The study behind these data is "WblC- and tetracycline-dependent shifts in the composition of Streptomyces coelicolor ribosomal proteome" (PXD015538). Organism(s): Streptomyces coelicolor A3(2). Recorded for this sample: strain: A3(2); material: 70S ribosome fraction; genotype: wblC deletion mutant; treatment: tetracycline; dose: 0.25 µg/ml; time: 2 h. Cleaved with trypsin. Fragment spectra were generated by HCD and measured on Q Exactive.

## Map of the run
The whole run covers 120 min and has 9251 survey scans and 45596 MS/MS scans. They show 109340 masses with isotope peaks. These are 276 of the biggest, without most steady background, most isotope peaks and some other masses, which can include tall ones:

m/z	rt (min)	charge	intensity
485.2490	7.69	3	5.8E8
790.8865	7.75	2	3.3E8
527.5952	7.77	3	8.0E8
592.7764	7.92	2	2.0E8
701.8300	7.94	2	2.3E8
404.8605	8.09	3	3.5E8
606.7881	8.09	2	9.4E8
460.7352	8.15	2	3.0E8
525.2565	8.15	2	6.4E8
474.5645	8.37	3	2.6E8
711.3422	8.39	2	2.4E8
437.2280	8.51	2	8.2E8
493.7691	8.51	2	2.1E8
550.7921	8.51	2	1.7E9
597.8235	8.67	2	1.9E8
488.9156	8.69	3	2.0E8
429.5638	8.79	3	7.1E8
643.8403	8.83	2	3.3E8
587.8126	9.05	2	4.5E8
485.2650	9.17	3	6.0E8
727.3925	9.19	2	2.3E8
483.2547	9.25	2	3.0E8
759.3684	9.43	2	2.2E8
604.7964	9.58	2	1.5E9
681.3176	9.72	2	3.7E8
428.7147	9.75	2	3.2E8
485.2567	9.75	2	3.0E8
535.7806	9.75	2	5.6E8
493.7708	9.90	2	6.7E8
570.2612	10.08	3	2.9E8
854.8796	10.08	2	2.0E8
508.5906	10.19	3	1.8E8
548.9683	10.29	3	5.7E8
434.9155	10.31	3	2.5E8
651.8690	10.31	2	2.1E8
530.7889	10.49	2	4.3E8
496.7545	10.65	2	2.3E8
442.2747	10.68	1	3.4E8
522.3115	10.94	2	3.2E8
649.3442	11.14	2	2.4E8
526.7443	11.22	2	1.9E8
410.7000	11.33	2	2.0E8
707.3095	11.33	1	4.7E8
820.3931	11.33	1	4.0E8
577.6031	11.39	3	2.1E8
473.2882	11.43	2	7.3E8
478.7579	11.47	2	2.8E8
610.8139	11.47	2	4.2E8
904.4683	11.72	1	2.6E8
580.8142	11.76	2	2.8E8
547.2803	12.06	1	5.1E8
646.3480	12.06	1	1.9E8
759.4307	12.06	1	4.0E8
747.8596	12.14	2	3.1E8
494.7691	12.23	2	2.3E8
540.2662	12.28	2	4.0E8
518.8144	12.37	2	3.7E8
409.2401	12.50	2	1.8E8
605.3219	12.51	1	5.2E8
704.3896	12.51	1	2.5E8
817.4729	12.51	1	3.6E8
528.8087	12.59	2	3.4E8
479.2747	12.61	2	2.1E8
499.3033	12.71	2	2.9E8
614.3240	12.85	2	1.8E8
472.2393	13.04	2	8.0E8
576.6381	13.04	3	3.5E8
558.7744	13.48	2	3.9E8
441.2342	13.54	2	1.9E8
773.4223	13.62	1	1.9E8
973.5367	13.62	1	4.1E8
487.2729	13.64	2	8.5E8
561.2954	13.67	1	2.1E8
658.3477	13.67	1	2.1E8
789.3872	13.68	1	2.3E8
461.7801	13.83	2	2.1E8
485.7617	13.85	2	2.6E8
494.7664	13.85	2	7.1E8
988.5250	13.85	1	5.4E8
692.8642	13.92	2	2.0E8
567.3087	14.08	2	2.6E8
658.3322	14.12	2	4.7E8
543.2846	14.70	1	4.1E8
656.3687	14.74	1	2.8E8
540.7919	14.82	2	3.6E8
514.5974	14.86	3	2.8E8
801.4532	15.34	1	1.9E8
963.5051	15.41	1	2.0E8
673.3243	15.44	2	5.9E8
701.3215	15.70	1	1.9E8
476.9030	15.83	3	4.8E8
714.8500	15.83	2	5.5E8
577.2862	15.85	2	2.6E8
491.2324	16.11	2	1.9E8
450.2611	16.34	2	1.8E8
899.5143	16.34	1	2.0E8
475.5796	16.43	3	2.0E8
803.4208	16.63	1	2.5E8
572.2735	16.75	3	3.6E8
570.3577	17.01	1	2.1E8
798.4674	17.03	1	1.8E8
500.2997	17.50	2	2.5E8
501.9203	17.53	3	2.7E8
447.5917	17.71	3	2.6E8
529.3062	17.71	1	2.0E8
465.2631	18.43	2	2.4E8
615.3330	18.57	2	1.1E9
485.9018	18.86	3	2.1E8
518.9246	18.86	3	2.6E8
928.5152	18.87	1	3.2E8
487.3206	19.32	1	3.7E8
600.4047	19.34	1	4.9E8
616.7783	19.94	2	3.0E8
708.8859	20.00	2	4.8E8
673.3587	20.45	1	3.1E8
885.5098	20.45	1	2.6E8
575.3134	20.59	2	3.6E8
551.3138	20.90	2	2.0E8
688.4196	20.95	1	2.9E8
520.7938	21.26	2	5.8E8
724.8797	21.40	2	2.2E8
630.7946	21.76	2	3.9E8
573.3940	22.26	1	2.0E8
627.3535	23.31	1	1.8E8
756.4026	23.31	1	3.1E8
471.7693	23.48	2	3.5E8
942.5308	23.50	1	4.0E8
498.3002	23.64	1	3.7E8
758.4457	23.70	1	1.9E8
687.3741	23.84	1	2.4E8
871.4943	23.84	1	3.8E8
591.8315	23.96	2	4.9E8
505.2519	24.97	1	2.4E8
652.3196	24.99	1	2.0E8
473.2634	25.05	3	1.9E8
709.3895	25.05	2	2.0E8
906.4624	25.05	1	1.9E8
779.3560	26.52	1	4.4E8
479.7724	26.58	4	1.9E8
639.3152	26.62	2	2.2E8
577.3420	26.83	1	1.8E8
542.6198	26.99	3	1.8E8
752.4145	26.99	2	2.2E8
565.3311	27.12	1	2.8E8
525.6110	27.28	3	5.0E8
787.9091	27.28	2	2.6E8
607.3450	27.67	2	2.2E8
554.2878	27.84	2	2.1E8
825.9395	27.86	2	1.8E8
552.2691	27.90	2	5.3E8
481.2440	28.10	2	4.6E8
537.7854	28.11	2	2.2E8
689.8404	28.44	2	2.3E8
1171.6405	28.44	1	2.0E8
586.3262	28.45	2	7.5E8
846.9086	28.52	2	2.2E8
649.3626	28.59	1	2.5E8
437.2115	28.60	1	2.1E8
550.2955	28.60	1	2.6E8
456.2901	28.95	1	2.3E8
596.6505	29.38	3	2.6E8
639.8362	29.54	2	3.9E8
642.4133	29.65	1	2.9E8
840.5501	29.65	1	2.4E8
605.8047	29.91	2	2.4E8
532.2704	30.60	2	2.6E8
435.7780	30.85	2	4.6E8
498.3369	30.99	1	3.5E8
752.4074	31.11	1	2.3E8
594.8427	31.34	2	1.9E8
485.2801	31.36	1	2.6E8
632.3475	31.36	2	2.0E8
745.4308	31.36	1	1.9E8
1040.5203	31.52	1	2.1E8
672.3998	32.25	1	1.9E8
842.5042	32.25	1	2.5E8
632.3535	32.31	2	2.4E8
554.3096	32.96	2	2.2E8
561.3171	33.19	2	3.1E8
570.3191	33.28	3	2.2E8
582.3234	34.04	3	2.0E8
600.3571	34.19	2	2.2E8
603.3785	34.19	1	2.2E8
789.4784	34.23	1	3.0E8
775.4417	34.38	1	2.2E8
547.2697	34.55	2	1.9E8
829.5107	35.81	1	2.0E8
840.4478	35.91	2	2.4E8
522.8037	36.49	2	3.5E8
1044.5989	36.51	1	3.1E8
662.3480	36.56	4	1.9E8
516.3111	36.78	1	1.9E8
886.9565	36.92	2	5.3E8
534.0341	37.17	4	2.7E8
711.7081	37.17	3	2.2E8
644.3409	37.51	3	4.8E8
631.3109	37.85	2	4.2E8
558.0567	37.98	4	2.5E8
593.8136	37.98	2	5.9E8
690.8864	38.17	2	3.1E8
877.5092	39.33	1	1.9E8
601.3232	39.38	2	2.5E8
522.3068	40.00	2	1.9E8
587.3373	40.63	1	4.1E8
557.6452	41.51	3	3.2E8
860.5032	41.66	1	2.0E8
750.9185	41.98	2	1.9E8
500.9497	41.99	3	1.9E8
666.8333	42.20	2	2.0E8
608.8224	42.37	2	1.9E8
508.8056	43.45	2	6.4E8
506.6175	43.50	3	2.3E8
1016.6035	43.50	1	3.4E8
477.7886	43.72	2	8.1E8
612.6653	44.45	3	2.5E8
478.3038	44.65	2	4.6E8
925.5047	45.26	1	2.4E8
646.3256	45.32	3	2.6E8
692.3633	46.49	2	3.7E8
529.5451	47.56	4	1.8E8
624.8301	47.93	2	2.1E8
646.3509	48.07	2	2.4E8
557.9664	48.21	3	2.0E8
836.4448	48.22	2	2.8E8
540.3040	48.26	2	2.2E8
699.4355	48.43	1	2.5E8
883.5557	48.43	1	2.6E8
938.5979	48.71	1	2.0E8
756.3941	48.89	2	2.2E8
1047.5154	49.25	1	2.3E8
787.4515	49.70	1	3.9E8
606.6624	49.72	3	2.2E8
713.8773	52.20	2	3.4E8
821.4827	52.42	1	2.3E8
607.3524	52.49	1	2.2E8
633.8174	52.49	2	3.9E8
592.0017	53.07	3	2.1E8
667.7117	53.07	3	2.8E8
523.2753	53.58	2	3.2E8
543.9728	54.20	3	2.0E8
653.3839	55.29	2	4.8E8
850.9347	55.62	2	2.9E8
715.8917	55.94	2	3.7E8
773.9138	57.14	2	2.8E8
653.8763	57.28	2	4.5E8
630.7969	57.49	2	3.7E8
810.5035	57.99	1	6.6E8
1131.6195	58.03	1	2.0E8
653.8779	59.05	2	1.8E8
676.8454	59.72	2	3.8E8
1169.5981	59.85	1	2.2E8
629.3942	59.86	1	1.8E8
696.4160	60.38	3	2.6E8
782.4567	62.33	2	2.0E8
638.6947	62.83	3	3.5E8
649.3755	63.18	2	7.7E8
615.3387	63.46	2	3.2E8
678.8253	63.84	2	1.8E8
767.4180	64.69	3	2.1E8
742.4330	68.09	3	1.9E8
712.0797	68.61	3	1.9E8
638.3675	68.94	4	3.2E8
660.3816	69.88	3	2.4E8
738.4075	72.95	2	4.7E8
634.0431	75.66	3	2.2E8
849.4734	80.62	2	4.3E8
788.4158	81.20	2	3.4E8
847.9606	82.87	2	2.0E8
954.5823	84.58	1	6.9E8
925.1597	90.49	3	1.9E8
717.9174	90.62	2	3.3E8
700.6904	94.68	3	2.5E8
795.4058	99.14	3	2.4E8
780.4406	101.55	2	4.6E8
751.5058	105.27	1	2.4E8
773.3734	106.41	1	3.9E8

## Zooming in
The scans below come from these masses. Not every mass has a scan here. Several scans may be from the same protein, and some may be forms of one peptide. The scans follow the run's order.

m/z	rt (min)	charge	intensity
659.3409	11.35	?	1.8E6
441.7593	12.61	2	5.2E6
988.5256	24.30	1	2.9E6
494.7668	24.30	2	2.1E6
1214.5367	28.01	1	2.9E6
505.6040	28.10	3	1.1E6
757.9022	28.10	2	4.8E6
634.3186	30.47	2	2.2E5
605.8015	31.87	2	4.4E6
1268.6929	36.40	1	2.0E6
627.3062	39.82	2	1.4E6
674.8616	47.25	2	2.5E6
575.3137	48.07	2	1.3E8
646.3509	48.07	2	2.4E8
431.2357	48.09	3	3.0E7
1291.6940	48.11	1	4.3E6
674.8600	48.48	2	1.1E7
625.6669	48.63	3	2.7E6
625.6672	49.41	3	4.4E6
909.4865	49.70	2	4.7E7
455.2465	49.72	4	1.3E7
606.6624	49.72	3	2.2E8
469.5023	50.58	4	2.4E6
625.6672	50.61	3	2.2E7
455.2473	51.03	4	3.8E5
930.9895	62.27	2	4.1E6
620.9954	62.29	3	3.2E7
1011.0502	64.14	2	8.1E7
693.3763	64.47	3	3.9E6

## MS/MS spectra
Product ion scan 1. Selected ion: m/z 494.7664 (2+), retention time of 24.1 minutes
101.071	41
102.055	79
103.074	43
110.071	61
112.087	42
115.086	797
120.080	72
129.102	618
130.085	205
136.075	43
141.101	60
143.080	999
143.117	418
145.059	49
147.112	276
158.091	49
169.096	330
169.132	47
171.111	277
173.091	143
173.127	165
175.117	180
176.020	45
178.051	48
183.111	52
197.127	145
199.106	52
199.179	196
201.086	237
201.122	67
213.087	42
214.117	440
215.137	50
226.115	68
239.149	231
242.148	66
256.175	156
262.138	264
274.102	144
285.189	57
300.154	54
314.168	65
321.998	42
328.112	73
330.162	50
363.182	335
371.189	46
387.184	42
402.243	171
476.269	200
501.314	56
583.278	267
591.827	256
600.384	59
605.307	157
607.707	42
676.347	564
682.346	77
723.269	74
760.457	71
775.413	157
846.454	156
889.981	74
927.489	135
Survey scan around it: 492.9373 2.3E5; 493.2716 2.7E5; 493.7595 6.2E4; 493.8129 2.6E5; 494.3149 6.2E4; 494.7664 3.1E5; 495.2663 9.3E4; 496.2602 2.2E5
What it could be:
* AAAVAELTDK, 0.99
Marked peaks:
102.055: imm E
115.086: a2
129.102: y1-H2O
130.085: y1-NH3
143.080: b2
143.117: internal AV-CO
147.112: y1
171.111: internal AV
173.091: internal AE-CO
197.127: internal LT-H2O
201.086: internal AE
214.117: b3
215.137: internal LT
242.148: internal AAV
262.138: y2
300.154: internal VAE
314.168: internal AEL
330.162: y6-NH3²⁺
363.182: y3
371.189: internal AVAE
476.269: y4
605.307: y5
676.347: y6
775.413: y7
846.454: y8

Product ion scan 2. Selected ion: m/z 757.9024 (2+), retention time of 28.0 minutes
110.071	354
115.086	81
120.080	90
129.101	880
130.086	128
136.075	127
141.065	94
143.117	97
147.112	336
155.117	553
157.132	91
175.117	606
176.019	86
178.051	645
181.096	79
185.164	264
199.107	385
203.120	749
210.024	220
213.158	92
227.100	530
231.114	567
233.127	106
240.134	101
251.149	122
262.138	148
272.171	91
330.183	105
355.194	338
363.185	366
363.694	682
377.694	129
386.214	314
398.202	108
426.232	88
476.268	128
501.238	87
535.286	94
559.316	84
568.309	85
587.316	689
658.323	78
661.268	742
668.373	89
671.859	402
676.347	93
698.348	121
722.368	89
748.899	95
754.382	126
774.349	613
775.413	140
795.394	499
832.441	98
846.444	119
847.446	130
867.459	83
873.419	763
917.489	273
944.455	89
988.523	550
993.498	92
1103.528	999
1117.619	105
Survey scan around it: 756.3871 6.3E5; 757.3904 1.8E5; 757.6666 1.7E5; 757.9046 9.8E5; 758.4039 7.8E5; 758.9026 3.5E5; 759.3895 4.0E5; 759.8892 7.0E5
Relative to scan 1, this peptide measures about 526.27 Da heavier. Shared peaks include that scan's y1, y2, y3, y4, y6, y7 and y8.
What it could be:
* ATPEKAAAVAELTDK, 0.99
Marked peaks:
129.101: y1-H2O
130.086: y1-NH3
147.112: y1
262.138: y2
363.185: y3
476.268: y4
671.859: y13²⁺
676.347: y6
748.899: precursor-H2O²⁺
775.413: y7
846.444: y8
917.489: y9
988.523: y10

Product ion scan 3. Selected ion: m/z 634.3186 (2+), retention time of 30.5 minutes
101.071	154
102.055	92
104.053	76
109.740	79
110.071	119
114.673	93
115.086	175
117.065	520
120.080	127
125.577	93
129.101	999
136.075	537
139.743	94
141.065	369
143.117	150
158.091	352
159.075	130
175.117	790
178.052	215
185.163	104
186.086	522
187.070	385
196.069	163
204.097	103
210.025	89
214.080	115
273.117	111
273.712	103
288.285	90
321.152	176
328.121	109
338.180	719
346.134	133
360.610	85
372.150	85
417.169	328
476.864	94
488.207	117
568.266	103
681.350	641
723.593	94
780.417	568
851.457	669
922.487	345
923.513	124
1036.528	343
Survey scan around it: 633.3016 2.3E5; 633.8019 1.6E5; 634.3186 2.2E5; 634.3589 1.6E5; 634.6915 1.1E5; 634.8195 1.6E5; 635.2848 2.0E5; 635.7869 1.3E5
What it could be:
* [+57.0215]-SSNAAVLTEYR, 0.40
Marked peaks:
102.055: imm E
117.065: a1
136.075: imm Y
158.091: y1-NH3
175.117: y1
186.086: internal NA
204.097: a2
214.080: b2-H2O
273.117: internal SNA
321.152: y2-NH3
328.121: b3-H2O
338.180: y2
346.134: b3
417.169: b4
488.207: b5
568.266: y4
681.350: y5
780.417: y6
851.457: y7
922.487: y8
1036.528: y9

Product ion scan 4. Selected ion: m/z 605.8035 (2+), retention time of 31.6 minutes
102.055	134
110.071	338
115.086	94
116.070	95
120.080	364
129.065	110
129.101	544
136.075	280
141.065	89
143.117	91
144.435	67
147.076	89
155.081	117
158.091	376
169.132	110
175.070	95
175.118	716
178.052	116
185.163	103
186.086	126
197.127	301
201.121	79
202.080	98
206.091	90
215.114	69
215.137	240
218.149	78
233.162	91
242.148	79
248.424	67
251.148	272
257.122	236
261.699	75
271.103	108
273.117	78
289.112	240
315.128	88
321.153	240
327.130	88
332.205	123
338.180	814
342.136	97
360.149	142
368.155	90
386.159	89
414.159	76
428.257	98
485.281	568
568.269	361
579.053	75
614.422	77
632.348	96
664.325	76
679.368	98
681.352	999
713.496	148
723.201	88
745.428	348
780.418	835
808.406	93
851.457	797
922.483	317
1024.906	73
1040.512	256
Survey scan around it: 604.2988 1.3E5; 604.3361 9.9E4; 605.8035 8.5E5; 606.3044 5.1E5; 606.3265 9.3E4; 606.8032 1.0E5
What it could be:
* SSNAAVLTEYR, 0.99
Marked peaks:
102.055: imm E
136.075: imm Y
147.076: a2
158.091: y1-NH3
175.070: b2
175.118: y1
186.086: internal NA
197.127: internal LT-H2O
202.080: internal SN
215.137: internal LT
242.148: internal AAV
257.122: internal NAA
271.103: b3-H2O
273.117: internal SNA
289.112: b3
321.153: y2-NH3
338.180: y2
342.136: b4-H2O
360.149: b4
414.159: b5-NH3
568.269: y4
664.325: y5-NH3
681.352: y5
780.418: y6
851.457: y7

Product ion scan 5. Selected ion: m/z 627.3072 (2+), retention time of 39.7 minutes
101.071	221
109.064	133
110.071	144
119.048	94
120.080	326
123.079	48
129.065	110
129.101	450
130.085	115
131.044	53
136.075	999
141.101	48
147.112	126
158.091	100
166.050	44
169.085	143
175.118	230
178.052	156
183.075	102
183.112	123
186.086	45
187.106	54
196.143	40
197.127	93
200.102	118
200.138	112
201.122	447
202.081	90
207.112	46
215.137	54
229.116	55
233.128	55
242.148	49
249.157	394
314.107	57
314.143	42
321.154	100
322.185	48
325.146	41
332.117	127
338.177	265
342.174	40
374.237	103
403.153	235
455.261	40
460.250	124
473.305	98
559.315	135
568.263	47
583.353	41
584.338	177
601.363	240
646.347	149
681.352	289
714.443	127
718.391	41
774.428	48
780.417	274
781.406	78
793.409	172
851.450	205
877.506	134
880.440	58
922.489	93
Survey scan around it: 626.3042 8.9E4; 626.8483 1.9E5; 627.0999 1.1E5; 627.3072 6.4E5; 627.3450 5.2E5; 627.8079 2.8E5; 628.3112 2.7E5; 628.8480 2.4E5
Against scan 4, the neutral mass is about 43.01 Da heavier. Recurring here: that scan's y1, y2, y4, y5, y6 and y7. Shifted by that mass: scan 4's b3 to 332.117, b4 to 403.153.
What it could be:
* [+43.0058]-SSNAAVLTEYR, 0.85
Marked peaks:
131.044: b1
136.075: imm Y
158.091: y1-NH3
175.118: y1
242.148: internal AAV
314.107: b3-H2O
321.154: y2-NH3
332.117: b3
338.177: y2
403.153: b4
568.263: y4
681.352: y5
780.417: y6
851.450: y7
922.489: y8

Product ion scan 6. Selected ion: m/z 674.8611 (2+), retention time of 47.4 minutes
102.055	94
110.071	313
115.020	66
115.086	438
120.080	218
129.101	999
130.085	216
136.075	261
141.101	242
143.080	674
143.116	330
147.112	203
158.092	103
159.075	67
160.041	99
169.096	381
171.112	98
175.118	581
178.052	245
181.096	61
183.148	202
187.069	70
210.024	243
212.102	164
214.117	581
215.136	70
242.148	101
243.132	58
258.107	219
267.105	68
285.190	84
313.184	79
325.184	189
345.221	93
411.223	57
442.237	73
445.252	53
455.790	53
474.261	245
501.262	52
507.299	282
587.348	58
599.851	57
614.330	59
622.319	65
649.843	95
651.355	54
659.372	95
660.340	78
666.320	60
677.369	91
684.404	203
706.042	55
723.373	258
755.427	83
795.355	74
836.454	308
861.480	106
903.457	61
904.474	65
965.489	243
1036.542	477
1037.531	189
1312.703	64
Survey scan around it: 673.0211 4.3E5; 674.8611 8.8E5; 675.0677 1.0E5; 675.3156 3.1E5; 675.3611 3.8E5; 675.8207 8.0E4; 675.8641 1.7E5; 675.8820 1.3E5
Compared with scan 1, the neutral mass is about 360.19 Da heavier. Recurring here: that scan's b2 and b3. Shifted by that mass: scan 1's y1 to 507.299 (y3 here), y2 to 622.319 (y4 here), y3 to 723.373 (y5 here), y4 to 836.454 (y6 here), y5 to 965.489 (y7 here).
What it could be:
* AAAVAELTDK[+57.0215]FR, 0.75
Marked peaks:
102.055: imm E
115.086: a2
120.080: imm F
143.080: b2
158.092: y1-NH3
175.118: y1
214.117: b3
242.148: internal AAV
285.190: a4
313.184: b4
507.299: y3
622.319: y4
723.373: y5
836.454: y6
965.489: y7
1036.542: y8

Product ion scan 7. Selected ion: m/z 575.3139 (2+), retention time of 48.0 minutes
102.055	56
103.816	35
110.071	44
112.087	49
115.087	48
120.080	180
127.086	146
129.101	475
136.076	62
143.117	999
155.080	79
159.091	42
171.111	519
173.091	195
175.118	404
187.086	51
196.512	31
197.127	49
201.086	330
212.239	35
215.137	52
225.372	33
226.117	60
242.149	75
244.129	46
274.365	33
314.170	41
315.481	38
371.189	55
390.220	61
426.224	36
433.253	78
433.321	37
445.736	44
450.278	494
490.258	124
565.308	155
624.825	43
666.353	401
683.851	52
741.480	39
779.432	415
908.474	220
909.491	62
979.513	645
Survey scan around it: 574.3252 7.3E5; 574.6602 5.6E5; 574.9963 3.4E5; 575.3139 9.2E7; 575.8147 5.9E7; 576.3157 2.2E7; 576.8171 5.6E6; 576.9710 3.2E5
What it could be:
* AVAELTDKFR, 0.99
Marked peaks:
102.055: imm E
112.087: imm R-NH3
120.080: imm F
143.117: a2
171.111: b2
173.091: internal AE-CO
175.118: y1
197.127: internal LT-H2O
201.086: internal AE
215.137: internal LT
242.149: b3
244.129: internal DK
314.170: internal AEL
371.189: b4
390.220: y6²⁺
433.253: y3-NH3
445.736: y7-H2O²⁺
450.278: y3
490.258: y8²⁺
565.308: y4
666.353: y5
779.432: y6
908.474: y7
979.513: y8

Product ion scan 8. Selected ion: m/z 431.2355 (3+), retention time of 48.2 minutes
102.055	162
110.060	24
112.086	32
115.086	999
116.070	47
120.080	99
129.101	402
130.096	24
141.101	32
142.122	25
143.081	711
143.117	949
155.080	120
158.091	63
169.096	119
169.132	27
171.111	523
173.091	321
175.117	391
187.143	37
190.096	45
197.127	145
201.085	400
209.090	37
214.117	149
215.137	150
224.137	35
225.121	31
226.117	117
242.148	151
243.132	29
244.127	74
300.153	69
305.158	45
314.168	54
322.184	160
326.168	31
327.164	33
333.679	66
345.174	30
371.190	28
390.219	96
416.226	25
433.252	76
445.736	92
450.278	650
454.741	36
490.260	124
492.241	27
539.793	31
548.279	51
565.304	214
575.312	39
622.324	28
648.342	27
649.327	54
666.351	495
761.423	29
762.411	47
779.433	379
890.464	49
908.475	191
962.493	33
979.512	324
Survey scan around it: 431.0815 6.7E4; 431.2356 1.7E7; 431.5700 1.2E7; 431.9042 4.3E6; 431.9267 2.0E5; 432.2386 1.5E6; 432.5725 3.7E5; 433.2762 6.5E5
Relative to scan 7, this peptide measures about 142.07 Da heavier. The two peak together, so the shorter may have broken off the longer in the ion source. The peaks in common include that scan's y3, y4, y5, y6, y6²⁺, y7, y8 and y8²⁺.
What it could be:
* AAAVAELTDKFR, 0.99
Marked peaks:
102.055: imm E
112.086: imm R-NH3
115.086: a2
120.080: imm F
143.081: b2
143.117: internal AV-CO
158.091: y1-NH3
171.111: internal AV
173.091: internal AE-CO
175.117: y1
187.143: internal LT-CO
197.127: internal LT-H2O
201.085: internal AE
214.117: b3
215.137: internal LT
225.121: internal EL-H2O
242.148: internal AAV
243.132: internal EL
244.127: internal DK
300.153: internal VAE
305.158: y2-NH3
314.168: internal AEL
322.184: y2
327.164: internal TDK-H2O
333.679: y5²⁺
345.174: internal TDK
371.190: internal AVAE
390.219: y6²⁺
433.252: y3-NH3
445.736: y7-H2O²⁺
450.278: y3
454.741: y7²⁺
490.260: y8²⁺
492.241: internal TDKF
539.793: y9²⁺
548.279: y4-NH3
565.304: y4
575.312: y10²⁺
648.342: y5-H2O
649.327: y5-NH3
666.351: y5
761.423: y6-H2O
762.411: y6-NH3
779.433: y6
890.464: y7-H2O
908.475: y7
962.493: y8-NH3
979.512: y8

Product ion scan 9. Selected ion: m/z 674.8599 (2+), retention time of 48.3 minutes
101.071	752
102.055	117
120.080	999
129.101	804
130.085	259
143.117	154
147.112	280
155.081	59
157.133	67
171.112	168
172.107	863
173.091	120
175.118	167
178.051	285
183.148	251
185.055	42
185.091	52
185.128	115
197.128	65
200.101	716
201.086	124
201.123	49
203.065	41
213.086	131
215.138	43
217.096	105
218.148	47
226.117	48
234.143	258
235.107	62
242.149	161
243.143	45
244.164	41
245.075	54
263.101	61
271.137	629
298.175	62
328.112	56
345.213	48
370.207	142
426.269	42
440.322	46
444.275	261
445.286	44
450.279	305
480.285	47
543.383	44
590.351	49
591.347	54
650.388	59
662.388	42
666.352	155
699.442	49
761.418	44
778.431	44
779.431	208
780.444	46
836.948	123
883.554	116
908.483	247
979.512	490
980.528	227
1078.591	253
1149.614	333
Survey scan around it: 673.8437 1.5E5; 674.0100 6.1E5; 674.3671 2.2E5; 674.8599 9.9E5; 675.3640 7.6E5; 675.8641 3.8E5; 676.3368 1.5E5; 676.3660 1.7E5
Relative to scan 8, this peptide measures about 57.02 Da heavier. Shared peaks include scan 8's y1, y3, y5, y6, y7 and y8. Moved by the same mass: that scan's b2 to 200.101, b3 to 271.137.
What it could be:
* [+57.0215]-AAAVAELTDKFR, 0.65
Marked peaks:
101.071: a1
102.055: imm E
120.080: imm F
143.117: internal AV-CO
171.112: internal AV
172.107: a2
173.091: internal AE-CO
175.118: y1
197.128: internal LT-H2O
200.101: b2
201.086: internal AE
215.138: internal LT
242.149: internal AAV
243.143: a3
271.137: b3
370.207: b4
450.279: y3
666.352: y5
761.418: y6-H2O
779.431: y6
908.483: y7
979.512: y8
1078.591: y9
1149.614: y10

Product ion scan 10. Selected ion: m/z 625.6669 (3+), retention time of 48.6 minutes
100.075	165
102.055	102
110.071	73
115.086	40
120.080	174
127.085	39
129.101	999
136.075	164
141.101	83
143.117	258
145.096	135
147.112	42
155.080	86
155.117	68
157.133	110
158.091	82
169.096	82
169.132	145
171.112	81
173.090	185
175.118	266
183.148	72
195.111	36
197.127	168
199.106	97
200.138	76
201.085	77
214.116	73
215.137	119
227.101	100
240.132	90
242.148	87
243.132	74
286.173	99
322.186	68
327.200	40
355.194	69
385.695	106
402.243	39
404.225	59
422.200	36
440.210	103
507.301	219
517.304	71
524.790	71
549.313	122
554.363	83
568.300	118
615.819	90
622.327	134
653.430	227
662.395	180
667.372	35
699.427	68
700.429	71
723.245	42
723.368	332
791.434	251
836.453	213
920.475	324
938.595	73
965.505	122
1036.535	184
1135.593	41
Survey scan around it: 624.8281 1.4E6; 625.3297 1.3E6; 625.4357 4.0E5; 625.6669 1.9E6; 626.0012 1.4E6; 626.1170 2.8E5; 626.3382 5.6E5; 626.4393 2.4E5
Against scan 2, this peptide measures about 360.19 Da heavier. Shifted by that mass: that scan's y1 to 507.301 (y3 here), y2 to 622.327 (y4 here), y3 to 723.368 (y5 here), y4 to 836.453 (y6 here), y6 to 1036.535 (y8 here).
What it could be:
* ATPEKAAAVAELTDK[+57.0215]FR, 0.90
Marked peaks:
102.055: imm E
120.080: imm F
145.096: a2
155.080: b2-H2O
158.091: y1-NH3
173.090: b2
175.118: y1
214.116: internal AAA
242.148: a3
322.186: y2
355.194: internal PEK
507.301: y3
568.300: y9²⁺
622.327: y4
723.368: y5
836.453: y6
965.505: y7
1036.535: y8
1135.593: y9

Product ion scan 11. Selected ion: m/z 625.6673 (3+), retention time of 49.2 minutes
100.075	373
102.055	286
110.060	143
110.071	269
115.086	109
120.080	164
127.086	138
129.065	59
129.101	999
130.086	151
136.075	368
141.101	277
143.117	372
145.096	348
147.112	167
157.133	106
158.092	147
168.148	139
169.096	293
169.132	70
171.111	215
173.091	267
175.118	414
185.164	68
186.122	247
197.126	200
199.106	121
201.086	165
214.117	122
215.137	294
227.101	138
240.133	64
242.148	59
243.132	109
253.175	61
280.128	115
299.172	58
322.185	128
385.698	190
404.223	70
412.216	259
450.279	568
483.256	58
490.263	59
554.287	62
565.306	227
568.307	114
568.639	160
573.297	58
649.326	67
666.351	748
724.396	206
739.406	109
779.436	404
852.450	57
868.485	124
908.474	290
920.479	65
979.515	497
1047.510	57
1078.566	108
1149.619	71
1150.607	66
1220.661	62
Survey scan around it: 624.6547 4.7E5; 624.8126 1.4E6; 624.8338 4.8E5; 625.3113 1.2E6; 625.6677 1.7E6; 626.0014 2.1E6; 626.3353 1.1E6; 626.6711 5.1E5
Compared with scan 8, the neutral mass is about 583.30 Da heavier. Shared peaks include that scan's y2, y3, y4, y5, y6, y7, y8 and y8²⁺.
What it could be:
* [+57.0215]-ATPEKAAAVAELTDKFR, 0.55
* ATPEK[+57.0215]AAAVAELTDKFR, 0.15
Marked peaks under the best match:
102.055: imm E
120.080: imm F
129.065: b1
158.092: y1-NH3
175.118: y1
214.117: internal AAA
242.148: internal AAV
299.172: a3
322.185: y2
450.279: y3
490.263: y8²⁺
565.306: y4
568.307: internal PEKAAA
649.326: y5-NH3
666.351: y5
779.436: y6
908.474: y7
979.515: y8
1149.619: y10
1220.661: y11

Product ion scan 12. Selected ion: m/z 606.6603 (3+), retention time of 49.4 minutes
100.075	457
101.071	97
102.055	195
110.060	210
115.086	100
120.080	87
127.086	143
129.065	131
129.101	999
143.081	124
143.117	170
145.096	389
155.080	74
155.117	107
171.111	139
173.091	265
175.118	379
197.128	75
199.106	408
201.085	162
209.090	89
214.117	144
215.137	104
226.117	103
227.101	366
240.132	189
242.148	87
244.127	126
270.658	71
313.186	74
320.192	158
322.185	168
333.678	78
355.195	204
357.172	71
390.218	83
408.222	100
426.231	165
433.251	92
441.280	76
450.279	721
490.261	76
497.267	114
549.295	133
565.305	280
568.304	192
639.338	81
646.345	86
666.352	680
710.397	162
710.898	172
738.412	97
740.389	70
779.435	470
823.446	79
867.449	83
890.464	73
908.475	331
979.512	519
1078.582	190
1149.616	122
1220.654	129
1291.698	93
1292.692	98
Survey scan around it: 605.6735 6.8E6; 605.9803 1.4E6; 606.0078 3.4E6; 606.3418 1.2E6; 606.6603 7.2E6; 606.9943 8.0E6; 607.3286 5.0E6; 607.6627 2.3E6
Against scan 10, the neutral mass is about 57.02 Da lighter. The peaks in common include scan 10's b2, y1 and y2. Moved by the same mass: that scan's y3 to 450.279, y4 to 565.305, y5 to 666.352, y6 to 779.435, y7 to 908.475.
What it could be:
* ATPEKAAAVAELTDKFR, 0.99
Marked peaks:
102.055: imm E
115.086: internal AA-CO
120.080: imm F
143.081: internal AA
143.117: internal AV-CO
145.096: a2
155.080: b2-H2O
171.111: internal AV
173.091: b2
175.118: y1
197.128: internal LT-H2O
199.106: internal TP
201.085: internal AE
209.090: internal PE-H2O
214.117: internal AAA
215.137: internal LT
227.101: internal PE
242.148: a3
244.127: internal DK
313.186: internal AAAV
322.185: y2
333.678: y5²⁺
355.195: internal PEK
390.218: y6²⁺
426.231: internal PEKA
433.251: y3-NH3
450.279: y3
490.261: y8²⁺
497.267: internal PEKAA
549.295: y15³⁺
565.305: y4
568.304: b12-NH3²⁺
646.345: y12²⁺
666.352: y5
710.397: y13²⁺
710.898: y13²⁺+i
740.389: b8
779.435: y6
823.446: y15²⁺
890.464: y7-H2O
908.475: y7
979.512: y8
1078.582: y9
1149.616: y10
1220.654: y11
1291.698: y12
1292.692: y12+i

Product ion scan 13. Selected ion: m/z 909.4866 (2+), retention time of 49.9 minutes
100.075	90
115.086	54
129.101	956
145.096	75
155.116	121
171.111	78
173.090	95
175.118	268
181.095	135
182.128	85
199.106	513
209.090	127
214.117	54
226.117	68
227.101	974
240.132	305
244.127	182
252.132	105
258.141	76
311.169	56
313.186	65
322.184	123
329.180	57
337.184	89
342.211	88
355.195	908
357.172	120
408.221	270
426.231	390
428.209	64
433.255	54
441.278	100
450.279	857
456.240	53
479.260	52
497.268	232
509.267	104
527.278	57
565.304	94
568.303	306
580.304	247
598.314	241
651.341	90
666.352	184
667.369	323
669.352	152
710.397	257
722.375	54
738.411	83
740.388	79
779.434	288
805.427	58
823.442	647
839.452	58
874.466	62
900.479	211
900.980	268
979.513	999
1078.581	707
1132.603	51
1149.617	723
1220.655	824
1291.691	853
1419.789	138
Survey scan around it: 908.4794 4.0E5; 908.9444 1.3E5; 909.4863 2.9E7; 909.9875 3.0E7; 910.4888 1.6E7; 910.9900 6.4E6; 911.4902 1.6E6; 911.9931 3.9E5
The same neutral mass as scan 12, in a different charge state. Shared peaks include scan 12's y6, y8, y9, y10, y11, y12, y13²⁺ and y15²⁺.
What it could be:
* ATPEKAAAVAELTDKFR, 0.99
Marked peaks:
145.096: a2
171.111: internal AV
173.090: b2
175.118: y1
181.095: internal TP-H2O
199.106: internal TP
209.090: internal PE-H2O
214.117: internal AAA
227.101: internal PE
240.132: internal EK-H2O
244.127: internal DK
252.132: b3-H2O
258.141: internal EK
311.169: internal EKA-H2O
313.186: internal AAAV
322.184: y2
329.180: internal EKA
337.184: internal PEK-H2O
342.211: internal KAAA
355.195: internal PEK
426.231: internal PEKA
433.255: y3-NH3
450.279: y3
456.240: internal TPEK
497.268: internal PEKAA
509.267: b5-H2O
527.278: b5
565.304: y4
568.303: b12-NH3²⁺
580.304: b6-H2O
598.314: b6
651.341: b7-H2O
666.352: y5
669.352: b7
710.397: y13²⁺
722.375: b8-H2O
740.388: b8
779.434: y6
823.442: y15²⁺
839.452: b9
900.479: precursor-H2O²⁺
900.980: precursor-H2O²⁺+i
979.513: y8
1078.581: y9
1149.617: y10
1220.655: y11
1291.691: y12
1419.789: y13

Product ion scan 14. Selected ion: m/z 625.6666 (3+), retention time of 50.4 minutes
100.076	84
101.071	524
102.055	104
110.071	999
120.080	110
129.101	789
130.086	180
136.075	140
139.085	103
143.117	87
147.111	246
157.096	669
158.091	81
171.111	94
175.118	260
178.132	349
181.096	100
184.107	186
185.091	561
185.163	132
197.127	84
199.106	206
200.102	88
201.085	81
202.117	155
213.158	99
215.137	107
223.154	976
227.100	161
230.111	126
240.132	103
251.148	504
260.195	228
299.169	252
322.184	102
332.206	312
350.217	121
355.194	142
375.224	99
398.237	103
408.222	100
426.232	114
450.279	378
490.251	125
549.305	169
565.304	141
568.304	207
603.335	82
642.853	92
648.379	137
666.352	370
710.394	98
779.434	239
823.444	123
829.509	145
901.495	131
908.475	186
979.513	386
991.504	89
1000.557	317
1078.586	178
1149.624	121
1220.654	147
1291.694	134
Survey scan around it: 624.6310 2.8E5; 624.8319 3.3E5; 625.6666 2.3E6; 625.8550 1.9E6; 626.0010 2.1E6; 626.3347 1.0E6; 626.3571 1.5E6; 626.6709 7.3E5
Compared with scan 12, this peptide measures about 57.02 Da heavier. Shared peaks include scan 12's y7, y8, y9, y10, y11, y12, y13²⁺ and y15²⁺. Moved by the same mass: that scan's b2 to 230.111.
What it could be:
* [+57.0215]-ATPEKAAAVAELTDKFR, 0.75
Marked peaks:
101.071: a1
102.055: imm E
120.080: imm F
158.091: y1-NH3
175.118: y1
202.117: a2
230.111: b2
299.169: a3
322.184: y2
355.194: internal PEK
426.232: internal PEKA
450.279: y3
565.304: y4
568.304: internal PEKAAA
666.352: y5
710.394: y13²⁺
779.434: y6
823.444: y15²⁺
908.475: y7
979.513: y8
1078.586: y9
1149.624: y10
1220.654: y11
1291.694: y12

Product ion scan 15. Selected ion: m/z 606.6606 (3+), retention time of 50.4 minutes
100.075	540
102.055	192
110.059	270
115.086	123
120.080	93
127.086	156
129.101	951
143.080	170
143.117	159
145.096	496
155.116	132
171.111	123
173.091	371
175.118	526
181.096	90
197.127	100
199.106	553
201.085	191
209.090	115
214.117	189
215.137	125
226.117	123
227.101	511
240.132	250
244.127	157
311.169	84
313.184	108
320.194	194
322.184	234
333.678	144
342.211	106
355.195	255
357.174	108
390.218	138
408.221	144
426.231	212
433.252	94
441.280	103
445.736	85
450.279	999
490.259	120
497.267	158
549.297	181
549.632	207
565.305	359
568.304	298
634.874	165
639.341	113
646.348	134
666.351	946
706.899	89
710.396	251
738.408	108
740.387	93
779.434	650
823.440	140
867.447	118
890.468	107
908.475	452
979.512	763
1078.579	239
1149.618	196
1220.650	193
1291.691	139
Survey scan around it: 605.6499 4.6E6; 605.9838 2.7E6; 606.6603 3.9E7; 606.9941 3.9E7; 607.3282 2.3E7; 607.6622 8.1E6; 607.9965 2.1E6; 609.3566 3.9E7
The same precursor as scan 12. The peaks in common include that scan's y9, y10, y11, y12, y12²⁺, y13²⁺, y15²⁺ and y15³⁺.
What it could be:
* ATPEKAAAVAELTDKFR, 0.99
Marked peaks:
102.055: imm E
115.086: internal AA-CO
120.080: imm F
143.080: internal AA
143.117: internal AV-CO
145.096: a2
171.111: internal AV
173.091: b2
175.118: y1
181.096: internal TP-H2O
197.127: internal LT-H2O
199.106: internal TP
201.085: internal AE
209.090: internal PE-H2O
214.117: internal AAA
215.137: internal LT
227.101: internal PE
244.127: internal DK
313.184: internal AAAV
322.184: y2
333.678: y5²⁺
342.211: internal KAAA
355.195: internal PEK
390.218: y6²⁺
426.231: internal PEKA
433.252: y3-NH3
445.736: y7-H2O²⁺
450.279: y3
490.259: y8²⁺
497.267: internal PEKAA
549.297: y15³⁺
549.632: y15³⁺+i
565.305: y4
568.304: b12-NH3²⁺
646.348: y12²⁺
666.351: y5
710.396: y13²⁺
740.387: b8
779.434: y6
823.440: y15²⁺
890.468: y7-H2O
908.475: y7
979.512: y8
1078.579: y9
1149.618: y10
1220.650: y11
1291.691: y12

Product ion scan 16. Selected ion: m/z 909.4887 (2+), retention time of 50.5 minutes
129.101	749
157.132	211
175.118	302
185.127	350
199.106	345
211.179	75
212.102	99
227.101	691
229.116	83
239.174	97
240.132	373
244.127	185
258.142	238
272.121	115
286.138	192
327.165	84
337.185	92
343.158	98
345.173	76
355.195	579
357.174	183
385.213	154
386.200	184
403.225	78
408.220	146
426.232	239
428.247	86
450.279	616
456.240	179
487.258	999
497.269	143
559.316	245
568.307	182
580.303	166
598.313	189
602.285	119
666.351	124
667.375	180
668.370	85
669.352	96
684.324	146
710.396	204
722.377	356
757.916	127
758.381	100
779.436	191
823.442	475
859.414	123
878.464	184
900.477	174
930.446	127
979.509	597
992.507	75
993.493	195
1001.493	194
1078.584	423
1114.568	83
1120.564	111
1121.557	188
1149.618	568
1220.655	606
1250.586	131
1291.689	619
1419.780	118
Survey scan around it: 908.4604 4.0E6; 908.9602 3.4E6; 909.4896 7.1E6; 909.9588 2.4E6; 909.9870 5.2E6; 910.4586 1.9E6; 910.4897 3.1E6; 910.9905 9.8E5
Same neutral mass as scan 15, at another charge and at about the same time. Recurring here: scan 15's y6, y8, y9, y10, y11, y12, y13²⁺ and y15²⁺.
What it could be:
* ATPEKAAAVAELTDKFR, 0.99
Marked peaks:
175.118: y1
327.165: internal TDK-H2O
337.185: internal PEK-H2O
345.173: internal TDK
355.195: internal PEK
426.232: internal PEKA
450.279: y3
456.240: internal TPEK
497.269: internal PEKAA
568.307: internal PEKAAA
580.303: b6-H2O
598.313: b6
666.351: y5
669.352: b7
710.396: y13²⁺
722.377: b8-H2O
779.436: y6
823.442: y15²⁺
900.477: precursor-H2O²⁺
979.509: y8
1078.584: y9
1149.618: y10
1220.655: y11
1291.689: y12
1419.780: y13

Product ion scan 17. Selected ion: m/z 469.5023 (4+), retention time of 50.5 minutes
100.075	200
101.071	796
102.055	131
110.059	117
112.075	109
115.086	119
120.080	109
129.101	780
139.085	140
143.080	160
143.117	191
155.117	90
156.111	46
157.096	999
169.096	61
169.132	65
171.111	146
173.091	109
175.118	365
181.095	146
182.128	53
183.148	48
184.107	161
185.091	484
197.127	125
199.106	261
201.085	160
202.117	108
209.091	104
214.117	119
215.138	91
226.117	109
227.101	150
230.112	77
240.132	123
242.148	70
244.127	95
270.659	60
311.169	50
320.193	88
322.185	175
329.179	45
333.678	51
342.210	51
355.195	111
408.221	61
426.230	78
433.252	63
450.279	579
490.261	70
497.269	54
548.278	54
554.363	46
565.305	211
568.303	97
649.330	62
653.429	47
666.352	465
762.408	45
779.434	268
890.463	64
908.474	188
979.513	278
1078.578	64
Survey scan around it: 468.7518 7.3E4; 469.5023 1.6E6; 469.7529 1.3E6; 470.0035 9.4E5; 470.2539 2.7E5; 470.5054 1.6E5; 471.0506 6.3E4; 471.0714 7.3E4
Compared with scan 16, the neutral mass is about 57.02 Da heavier. The peaks in common include scan 16's y1, y3, y5, y6, y8 and y9.
What it could be:
* [+57.0215]-ATPEKAAAVAELTDKFR, 0.65
Marked peaks:
101.071: a1
102.055: imm E
120.080: imm F
175.118: y1
202.117: a2
214.117: internal AAA
230.112: b2
242.148: internal AAV
311.169: internal EKA-H2O
322.185: y2
329.179: internal EKA
333.678: y5²⁺
342.210: internal KAAA
355.195: internal PEK
426.230: internal PEKA
433.252: y3-NH3
450.279: y3
490.261: y8²⁺
497.269: internal PEKAA
548.278: y4-NH3
565.305: y4
568.303: internal PEKAAA
649.330: y5-NH3
666.352: y5
762.408: y6-NH3
779.434: y6
890.463: y7-H2O
908.474: y7
979.513: y8
1078.578: y9

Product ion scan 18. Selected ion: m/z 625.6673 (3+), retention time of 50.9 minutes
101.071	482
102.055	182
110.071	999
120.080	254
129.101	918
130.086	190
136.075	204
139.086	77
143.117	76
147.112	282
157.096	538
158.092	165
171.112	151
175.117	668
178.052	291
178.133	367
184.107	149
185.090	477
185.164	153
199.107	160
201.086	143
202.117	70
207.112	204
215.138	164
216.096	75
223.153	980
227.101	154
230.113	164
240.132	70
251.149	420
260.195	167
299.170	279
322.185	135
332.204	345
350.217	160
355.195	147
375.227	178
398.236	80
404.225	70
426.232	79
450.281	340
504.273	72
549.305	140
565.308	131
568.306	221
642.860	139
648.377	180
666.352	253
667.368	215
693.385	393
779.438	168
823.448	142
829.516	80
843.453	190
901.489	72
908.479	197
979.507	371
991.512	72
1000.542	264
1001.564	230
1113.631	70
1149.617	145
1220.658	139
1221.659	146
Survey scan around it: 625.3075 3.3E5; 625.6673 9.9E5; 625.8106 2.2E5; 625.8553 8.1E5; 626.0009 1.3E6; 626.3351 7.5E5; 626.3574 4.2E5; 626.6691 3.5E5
Relative to scan 16, the neutral mass is about 57.02 Da heavier. The peaks in common include scan 16's y1, y3, y5, y6, y8, y10, y11 and y15²⁺.
What it could be:
* [+57.0215]-ATPEKAAAVAELTDKFR, 0.75
Marked peaks:
101.071: a1
102.055: imm E
120.080: imm F
158.092: y1-NH3
175.117: y1
202.117: a2
230.113: b2
299.170: a3
322.185: y2
355.195: internal PEK
426.232: internal PEKA
450.281: y3
565.308: y4
568.306: internal PEKAAA
666.352: y5
779.438: y6
823.448: y15²⁺
908.479: y7
979.507: y8
1149.617: y10
1220.658: y11
1221.659: y11+i

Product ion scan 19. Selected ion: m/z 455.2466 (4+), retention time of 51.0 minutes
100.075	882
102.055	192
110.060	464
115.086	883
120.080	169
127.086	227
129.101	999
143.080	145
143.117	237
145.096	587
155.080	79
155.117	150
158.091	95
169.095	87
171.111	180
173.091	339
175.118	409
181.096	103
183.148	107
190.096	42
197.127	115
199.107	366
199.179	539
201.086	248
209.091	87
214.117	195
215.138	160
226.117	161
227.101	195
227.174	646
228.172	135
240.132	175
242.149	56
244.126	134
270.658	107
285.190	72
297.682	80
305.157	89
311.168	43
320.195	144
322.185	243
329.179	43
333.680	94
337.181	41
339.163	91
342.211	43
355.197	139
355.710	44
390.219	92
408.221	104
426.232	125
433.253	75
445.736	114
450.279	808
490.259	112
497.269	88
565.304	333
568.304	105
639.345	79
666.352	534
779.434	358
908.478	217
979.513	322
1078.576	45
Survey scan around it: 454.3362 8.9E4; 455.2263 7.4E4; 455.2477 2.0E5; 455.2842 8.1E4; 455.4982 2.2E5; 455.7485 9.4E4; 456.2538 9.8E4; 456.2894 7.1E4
The same neutral mass as scan 13, at another charge. The peaks in common include scan 13's y1, y2, y3, y4, y5, y6, y8 and y9.
What it could be:
* ATPEKAAAVAELTDKFR, 0.99
Marked peaks:
102.055: imm E
120.080: imm F
145.096: a2
155.080: b2-H2O
158.091: y1-NH3
173.091: b2
175.118: y1
214.117: internal AAA
242.149: a3
305.157: y2-NH3
311.168: internal EKA-H2O
322.185: y2
329.179: internal EKA
333.680: y5²⁺
342.211: internal KAAA
355.197: internal PEK
390.219: y6²⁺
426.232: internal PEKA
433.253: y3-NH3
445.736: y7-H2O²⁺
450.279: y3
490.259: y8²⁺
497.269: internal PEKAA
565.304: y4
568.304: b12-NH3²⁺
666.352: y5
779.434: y6
908.478: y7
979.513: y8
1078.576: y9

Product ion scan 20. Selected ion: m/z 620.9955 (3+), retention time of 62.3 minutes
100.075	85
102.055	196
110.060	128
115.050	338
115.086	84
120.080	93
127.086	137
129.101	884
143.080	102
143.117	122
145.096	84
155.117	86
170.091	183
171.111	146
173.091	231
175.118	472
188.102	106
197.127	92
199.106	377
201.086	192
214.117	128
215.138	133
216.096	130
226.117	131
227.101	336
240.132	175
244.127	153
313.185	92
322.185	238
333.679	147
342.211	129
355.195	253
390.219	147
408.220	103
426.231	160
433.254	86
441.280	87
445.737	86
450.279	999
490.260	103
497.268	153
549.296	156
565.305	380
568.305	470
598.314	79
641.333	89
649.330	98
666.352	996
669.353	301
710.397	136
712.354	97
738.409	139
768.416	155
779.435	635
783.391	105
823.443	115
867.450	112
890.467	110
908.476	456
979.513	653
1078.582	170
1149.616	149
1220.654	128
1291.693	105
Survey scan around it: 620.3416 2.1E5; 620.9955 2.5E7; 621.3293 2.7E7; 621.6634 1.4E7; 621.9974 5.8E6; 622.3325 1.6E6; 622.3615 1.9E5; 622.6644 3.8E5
Against scan 16, this peptide measures about 43.00 Da heavier. Shared peaks include scan 16's y6, y8, y9, y10, y11, y12, y13²⁺ and y15²⁺. Shifted by that mass: that scan's b7 to 712.354.
What it could be:
* [+43.0058]-ATPEKAAAVAELTDKFR, 0.90
Marked peaks:
102.055: imm E
115.050: b1
115.086: internal AA-CO
120.080: imm F
143.080: internal AA
143.117: internal AV-CO
171.111: internal AV
173.091: internal AE-CO
175.118: y1
188.102: a2
197.127: internal LT-H2O
199.106: internal TP
201.086: internal AE
214.117: internal AAA
215.138: internal LT
216.096: b2
227.101: internal PE
244.127: internal DK
313.185: internal AAAV
322.185: y2
333.679: y5²⁺
342.211: internal KAAA
355.195: internal PEK
390.219: y6²⁺
426.231: internal PEKA
433.254: y3-NH3
445.737: y7-H2O²⁺
450.279: y3
490.260: y8²⁺
497.268: internal PEKAA
549.296: y15³⁺
565.305: y4
568.305: internal PEKAAA
598.314: b12²⁺
649.330: y5-NH3
666.352: y5
710.397: y13²⁺
712.354: b7
779.435: y6
783.391: b8
823.443: y15²⁺
890.467: y7-H2O
908.476: y7
979.513: y8
1078.582: y9
1149.616: y10
1220.654: y11
1291.693: y12

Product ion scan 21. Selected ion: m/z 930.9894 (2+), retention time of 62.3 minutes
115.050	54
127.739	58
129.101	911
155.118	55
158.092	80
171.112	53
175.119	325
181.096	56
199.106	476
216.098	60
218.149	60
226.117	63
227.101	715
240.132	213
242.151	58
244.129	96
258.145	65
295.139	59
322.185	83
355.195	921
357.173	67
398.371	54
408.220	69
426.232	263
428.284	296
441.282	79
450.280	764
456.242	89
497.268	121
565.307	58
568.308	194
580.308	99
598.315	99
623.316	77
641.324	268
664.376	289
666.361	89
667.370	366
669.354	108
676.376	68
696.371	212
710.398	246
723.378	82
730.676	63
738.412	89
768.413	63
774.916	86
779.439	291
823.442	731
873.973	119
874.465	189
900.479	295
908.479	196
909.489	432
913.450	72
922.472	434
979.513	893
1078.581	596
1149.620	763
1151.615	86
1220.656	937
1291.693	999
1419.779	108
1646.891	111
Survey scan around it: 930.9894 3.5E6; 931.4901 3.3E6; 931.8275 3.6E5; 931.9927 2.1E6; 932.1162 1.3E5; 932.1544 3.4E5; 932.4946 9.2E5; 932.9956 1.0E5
The same neutral mass as scan 20, at another charge and at about the same time. Shared peaks include that scan's y7, y8, y9, y10, y11, y12, y13²⁺ and y15²⁺.
What it could be:
* [+43.0058]-ATPEKAAAVAELTDKFR, 0.90
Marked peaks:
115.050: b1
158.092: y1-NH3
171.112: internal AV
175.119: y1
181.096: internal TP-H2O
199.106: internal TP
216.098: b2
227.101: internal PE
240.132: internal EK-H2O
242.151: internal AAV
244.129: internal DK
258.145: internal EK
295.139: b3-H2O
322.185: y2
355.195: internal PEK
426.232: internal PEKA
450.280: y3
456.242: internal TPEK
497.268: internal PEKAA
565.307: y4
568.308: internal PEKAAA
598.315: b12²⁺
623.316: b6-H2O
641.324: b6
666.361: y5
710.398: y13²⁺
774.916: y14²⁺
779.439: y6
823.442: y15²⁺
873.973: y16²⁺
908.479: y7
922.472: precursor-NH3²⁺
979.513: y8
1078.581: y9
1149.620: y10
1220.656: y11
1291.693: y12
1419.779: y13

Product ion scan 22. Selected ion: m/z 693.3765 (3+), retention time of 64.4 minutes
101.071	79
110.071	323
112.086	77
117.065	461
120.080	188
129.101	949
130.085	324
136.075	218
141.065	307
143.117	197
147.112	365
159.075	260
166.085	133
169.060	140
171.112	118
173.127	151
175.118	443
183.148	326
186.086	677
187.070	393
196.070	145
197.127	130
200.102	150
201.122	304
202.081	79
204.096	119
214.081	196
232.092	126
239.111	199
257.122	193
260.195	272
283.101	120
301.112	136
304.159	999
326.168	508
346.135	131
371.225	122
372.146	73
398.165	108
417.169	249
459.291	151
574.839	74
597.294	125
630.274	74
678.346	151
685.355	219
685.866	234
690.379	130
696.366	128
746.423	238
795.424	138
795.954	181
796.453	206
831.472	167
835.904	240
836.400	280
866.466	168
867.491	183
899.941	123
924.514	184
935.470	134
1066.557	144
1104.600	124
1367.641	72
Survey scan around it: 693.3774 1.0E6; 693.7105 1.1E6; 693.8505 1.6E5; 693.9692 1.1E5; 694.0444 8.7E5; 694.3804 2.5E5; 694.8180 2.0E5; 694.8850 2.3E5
What it could be:
* [+57.0215]-SSNAAVLTEYRGLTVAQLK, 0.75
Marked peaks:
101.071: imm Q
112.086: imm R-NH3
117.065: a1
129.101: y1-H2O
130.085: y1-NH3
136.075: imm Y
147.112: y1
204.096: a2
214.081: b2-H2O
232.092: b2
257.122: internal NAA
260.195: y2
346.135: b3
371.225: y3-NH3
417.169: b4
459.291: y4
574.839: y10²⁺
746.423: y13²⁺
795.954: y14²⁺
796.453: y14²⁺+i
831.472: y15²⁺

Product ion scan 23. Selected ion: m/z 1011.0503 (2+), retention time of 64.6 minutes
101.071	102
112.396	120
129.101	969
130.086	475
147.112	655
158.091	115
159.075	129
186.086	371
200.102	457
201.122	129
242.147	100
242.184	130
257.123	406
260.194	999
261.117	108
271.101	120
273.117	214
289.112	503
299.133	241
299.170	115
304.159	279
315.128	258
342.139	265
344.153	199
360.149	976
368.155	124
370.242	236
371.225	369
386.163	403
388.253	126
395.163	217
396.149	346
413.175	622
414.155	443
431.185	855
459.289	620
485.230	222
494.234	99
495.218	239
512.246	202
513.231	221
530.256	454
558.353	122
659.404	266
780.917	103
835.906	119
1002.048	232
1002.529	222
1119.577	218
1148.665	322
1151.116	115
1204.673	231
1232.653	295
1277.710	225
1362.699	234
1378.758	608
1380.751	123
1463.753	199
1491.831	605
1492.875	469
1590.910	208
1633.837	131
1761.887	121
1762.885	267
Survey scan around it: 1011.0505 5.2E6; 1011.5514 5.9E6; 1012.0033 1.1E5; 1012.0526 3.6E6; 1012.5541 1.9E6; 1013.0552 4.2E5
Relative to scan 4, the neutral mass is about 810.49 Da heavier. Recurring here: scan 4's b3 and b4. Moved by the same mass: scan 4's y2 to 1148.665 (y10 here), y4 to 1378.758 (y12 here), y5 to 1491.831 (y13 here), y6 to 1590.910 (y14 here).
What it could be:
* SSNAAVLTEYRGLTVAQLK, 0.99
Marked peaks:
101.071: imm Q
129.101: y1-H2O
130.086: y1-NH3
147.112: y1
158.091: internal NA-CO
186.086: internal NA
200.102: internal AQ
201.122: internal TV
242.147: internal QL
242.184: y2-H2O
257.123: internal NAA
260.194: y2
261.117: a3
271.101: b3-H2O
273.117: internal SNA
289.112: b3
299.170: internal VAQ
342.139: b4-H2O
344.153: internal SNAA
360.149: b4
370.242: y3-H2O
371.225: y3-NH3
388.253: y3
413.175: b5-H2O
414.155: b5-NH3
431.185: b5
459.289: y4
512.246: b6-H2O
513.231: b6-NH3
530.256: b6
558.353: y5
659.404: y6
1002.048: precursor-H2O²⁺
1002.529: precursor-NH3²⁺
1148.665: y10
1277.710: y11
1362.699: b13
1378.758: y12
1463.753: b14
1491.831: y13
1590.910: y14
1633.837: b16
1761.887: b17

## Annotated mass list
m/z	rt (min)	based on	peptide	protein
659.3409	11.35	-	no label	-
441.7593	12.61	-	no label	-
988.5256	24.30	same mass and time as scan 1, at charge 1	AAAVAELTDK	rplJ
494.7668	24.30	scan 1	AAAVAELTDK	rplJ
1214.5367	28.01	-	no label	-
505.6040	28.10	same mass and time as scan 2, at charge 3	ATPEKAAAVAELTDK	rplJ
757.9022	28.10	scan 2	ATPEKAAAVAELTDK	rplJ
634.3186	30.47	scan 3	[+57.0215]-SSNAAVLTEYR (only a guess)	rplJ, if the peptide is right
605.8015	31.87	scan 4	SSNAAVLTEYR	rplJ
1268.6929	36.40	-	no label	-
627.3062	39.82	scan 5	[+43.0058]-SSNAAVLTEYR	rplJ
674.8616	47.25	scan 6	AAAVAELTDK[+57.0215]FR (uncertain)	rplJ, if the peptide is right
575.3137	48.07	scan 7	AVAELTDKFR	rplJ
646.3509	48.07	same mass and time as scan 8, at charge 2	AAAVAELTDKFR	rplJ
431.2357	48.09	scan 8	AAAVAELTDKFR	rplJ
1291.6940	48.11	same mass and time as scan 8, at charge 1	AAAVAELTDKFR	rplJ
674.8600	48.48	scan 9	[+57.0215]-AAAVAELTDKFR (uncertain)	rplJ, if the peptide is right
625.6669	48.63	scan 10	ATPEKAAAVAELTDK[+57.0215]FR	rplJ
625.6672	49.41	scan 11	[+57.0215]-ATPEKAAAVAELTDKFR (uncertain)	rplJ, if the peptide is right
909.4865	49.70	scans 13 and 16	ATPEKAAAVAELTDKFR	rplJ
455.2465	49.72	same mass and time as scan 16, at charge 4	ATPEKAAAVAELTDKFR	rplJ
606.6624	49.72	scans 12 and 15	ATPEKAAAVAELTDKFR	rplJ
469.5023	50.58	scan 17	[+57.0215]-ATPEKAAAVAELTDKFR (uncertain)	rplJ, if the peptide is right
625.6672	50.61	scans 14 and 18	[+57.0215]-ATPEKAAAVAELTDKFR (uncertain)	rplJ, if the peptide is right
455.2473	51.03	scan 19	ATPEKAAAVAELTDKFR	rplJ
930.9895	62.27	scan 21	[+43.0058]-ATPEKAAAVAELTDKFR	rplJ
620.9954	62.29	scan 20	[+43.0058]-ATPEKAAAVAELTDKFR	rplJ
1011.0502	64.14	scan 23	SSNAAVLTEYRGLTVAQLK	rplJ
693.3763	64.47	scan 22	[+57.0215]-SSNAAVLTEYRGLTVAQLK (uncertain)	rplJ, if the peptide is right

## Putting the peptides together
- Scans 1, 2, 4, 5, 7, 8, 10, 12, 13, 15, 16, 19, 20, 21 and 23: 7 peptides of Large ribosomal subunit protein uL10 (rplJ, P41103). These scans cover residues 2-37 of its 176 residues. Scans 3, 6, 9, 11, 14, 17, 18 and 22 may belong here too.